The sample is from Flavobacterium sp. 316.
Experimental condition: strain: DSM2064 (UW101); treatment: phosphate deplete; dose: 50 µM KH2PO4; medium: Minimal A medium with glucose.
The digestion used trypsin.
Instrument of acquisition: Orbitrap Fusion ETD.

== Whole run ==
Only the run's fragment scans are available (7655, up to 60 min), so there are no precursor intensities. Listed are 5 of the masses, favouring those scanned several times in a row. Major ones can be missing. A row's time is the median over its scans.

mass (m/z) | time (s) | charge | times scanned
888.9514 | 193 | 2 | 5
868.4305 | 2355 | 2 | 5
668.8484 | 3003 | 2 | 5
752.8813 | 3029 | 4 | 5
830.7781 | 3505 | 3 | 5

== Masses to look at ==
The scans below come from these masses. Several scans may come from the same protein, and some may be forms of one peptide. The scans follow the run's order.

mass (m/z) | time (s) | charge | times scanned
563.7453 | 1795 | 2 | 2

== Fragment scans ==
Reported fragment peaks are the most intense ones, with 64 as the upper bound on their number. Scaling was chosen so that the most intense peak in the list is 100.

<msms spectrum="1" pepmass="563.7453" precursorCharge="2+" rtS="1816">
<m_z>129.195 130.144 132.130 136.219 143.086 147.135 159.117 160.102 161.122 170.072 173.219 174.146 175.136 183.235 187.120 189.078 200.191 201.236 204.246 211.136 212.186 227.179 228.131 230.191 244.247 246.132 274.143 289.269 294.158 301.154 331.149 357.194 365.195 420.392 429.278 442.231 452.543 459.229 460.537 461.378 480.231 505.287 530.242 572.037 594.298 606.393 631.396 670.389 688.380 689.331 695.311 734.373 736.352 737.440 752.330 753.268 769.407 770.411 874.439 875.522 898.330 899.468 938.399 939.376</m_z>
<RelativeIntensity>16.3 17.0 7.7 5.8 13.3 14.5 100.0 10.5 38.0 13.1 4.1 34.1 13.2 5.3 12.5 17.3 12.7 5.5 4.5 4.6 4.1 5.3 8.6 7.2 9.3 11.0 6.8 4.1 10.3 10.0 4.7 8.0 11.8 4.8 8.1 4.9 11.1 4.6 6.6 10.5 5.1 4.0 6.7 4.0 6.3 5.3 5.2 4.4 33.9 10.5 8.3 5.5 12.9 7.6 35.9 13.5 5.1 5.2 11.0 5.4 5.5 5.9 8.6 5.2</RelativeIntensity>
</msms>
Assignments:
y2+ +M[Oxidation]K: 294.158
y3+ +A: 365.195
y4+ +D: 480.231
y6+ +TN: 695.311
y7+ +G: 752.330
y8+ +W: 938.399
Peptide: TSWGTNDAM[Oxidation]K
Probability correct: 90%
Source protein: Pregnancy-associated plasma protein-A (SAMN02927916_2599, A0ABY0LUV4, Flavobacterium anhuiense)

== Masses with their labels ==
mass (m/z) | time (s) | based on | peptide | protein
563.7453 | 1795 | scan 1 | TSWGTNDAM[Oxidation]K | Pregnancy-associated plasma protein-A (A0ABY0LUV4)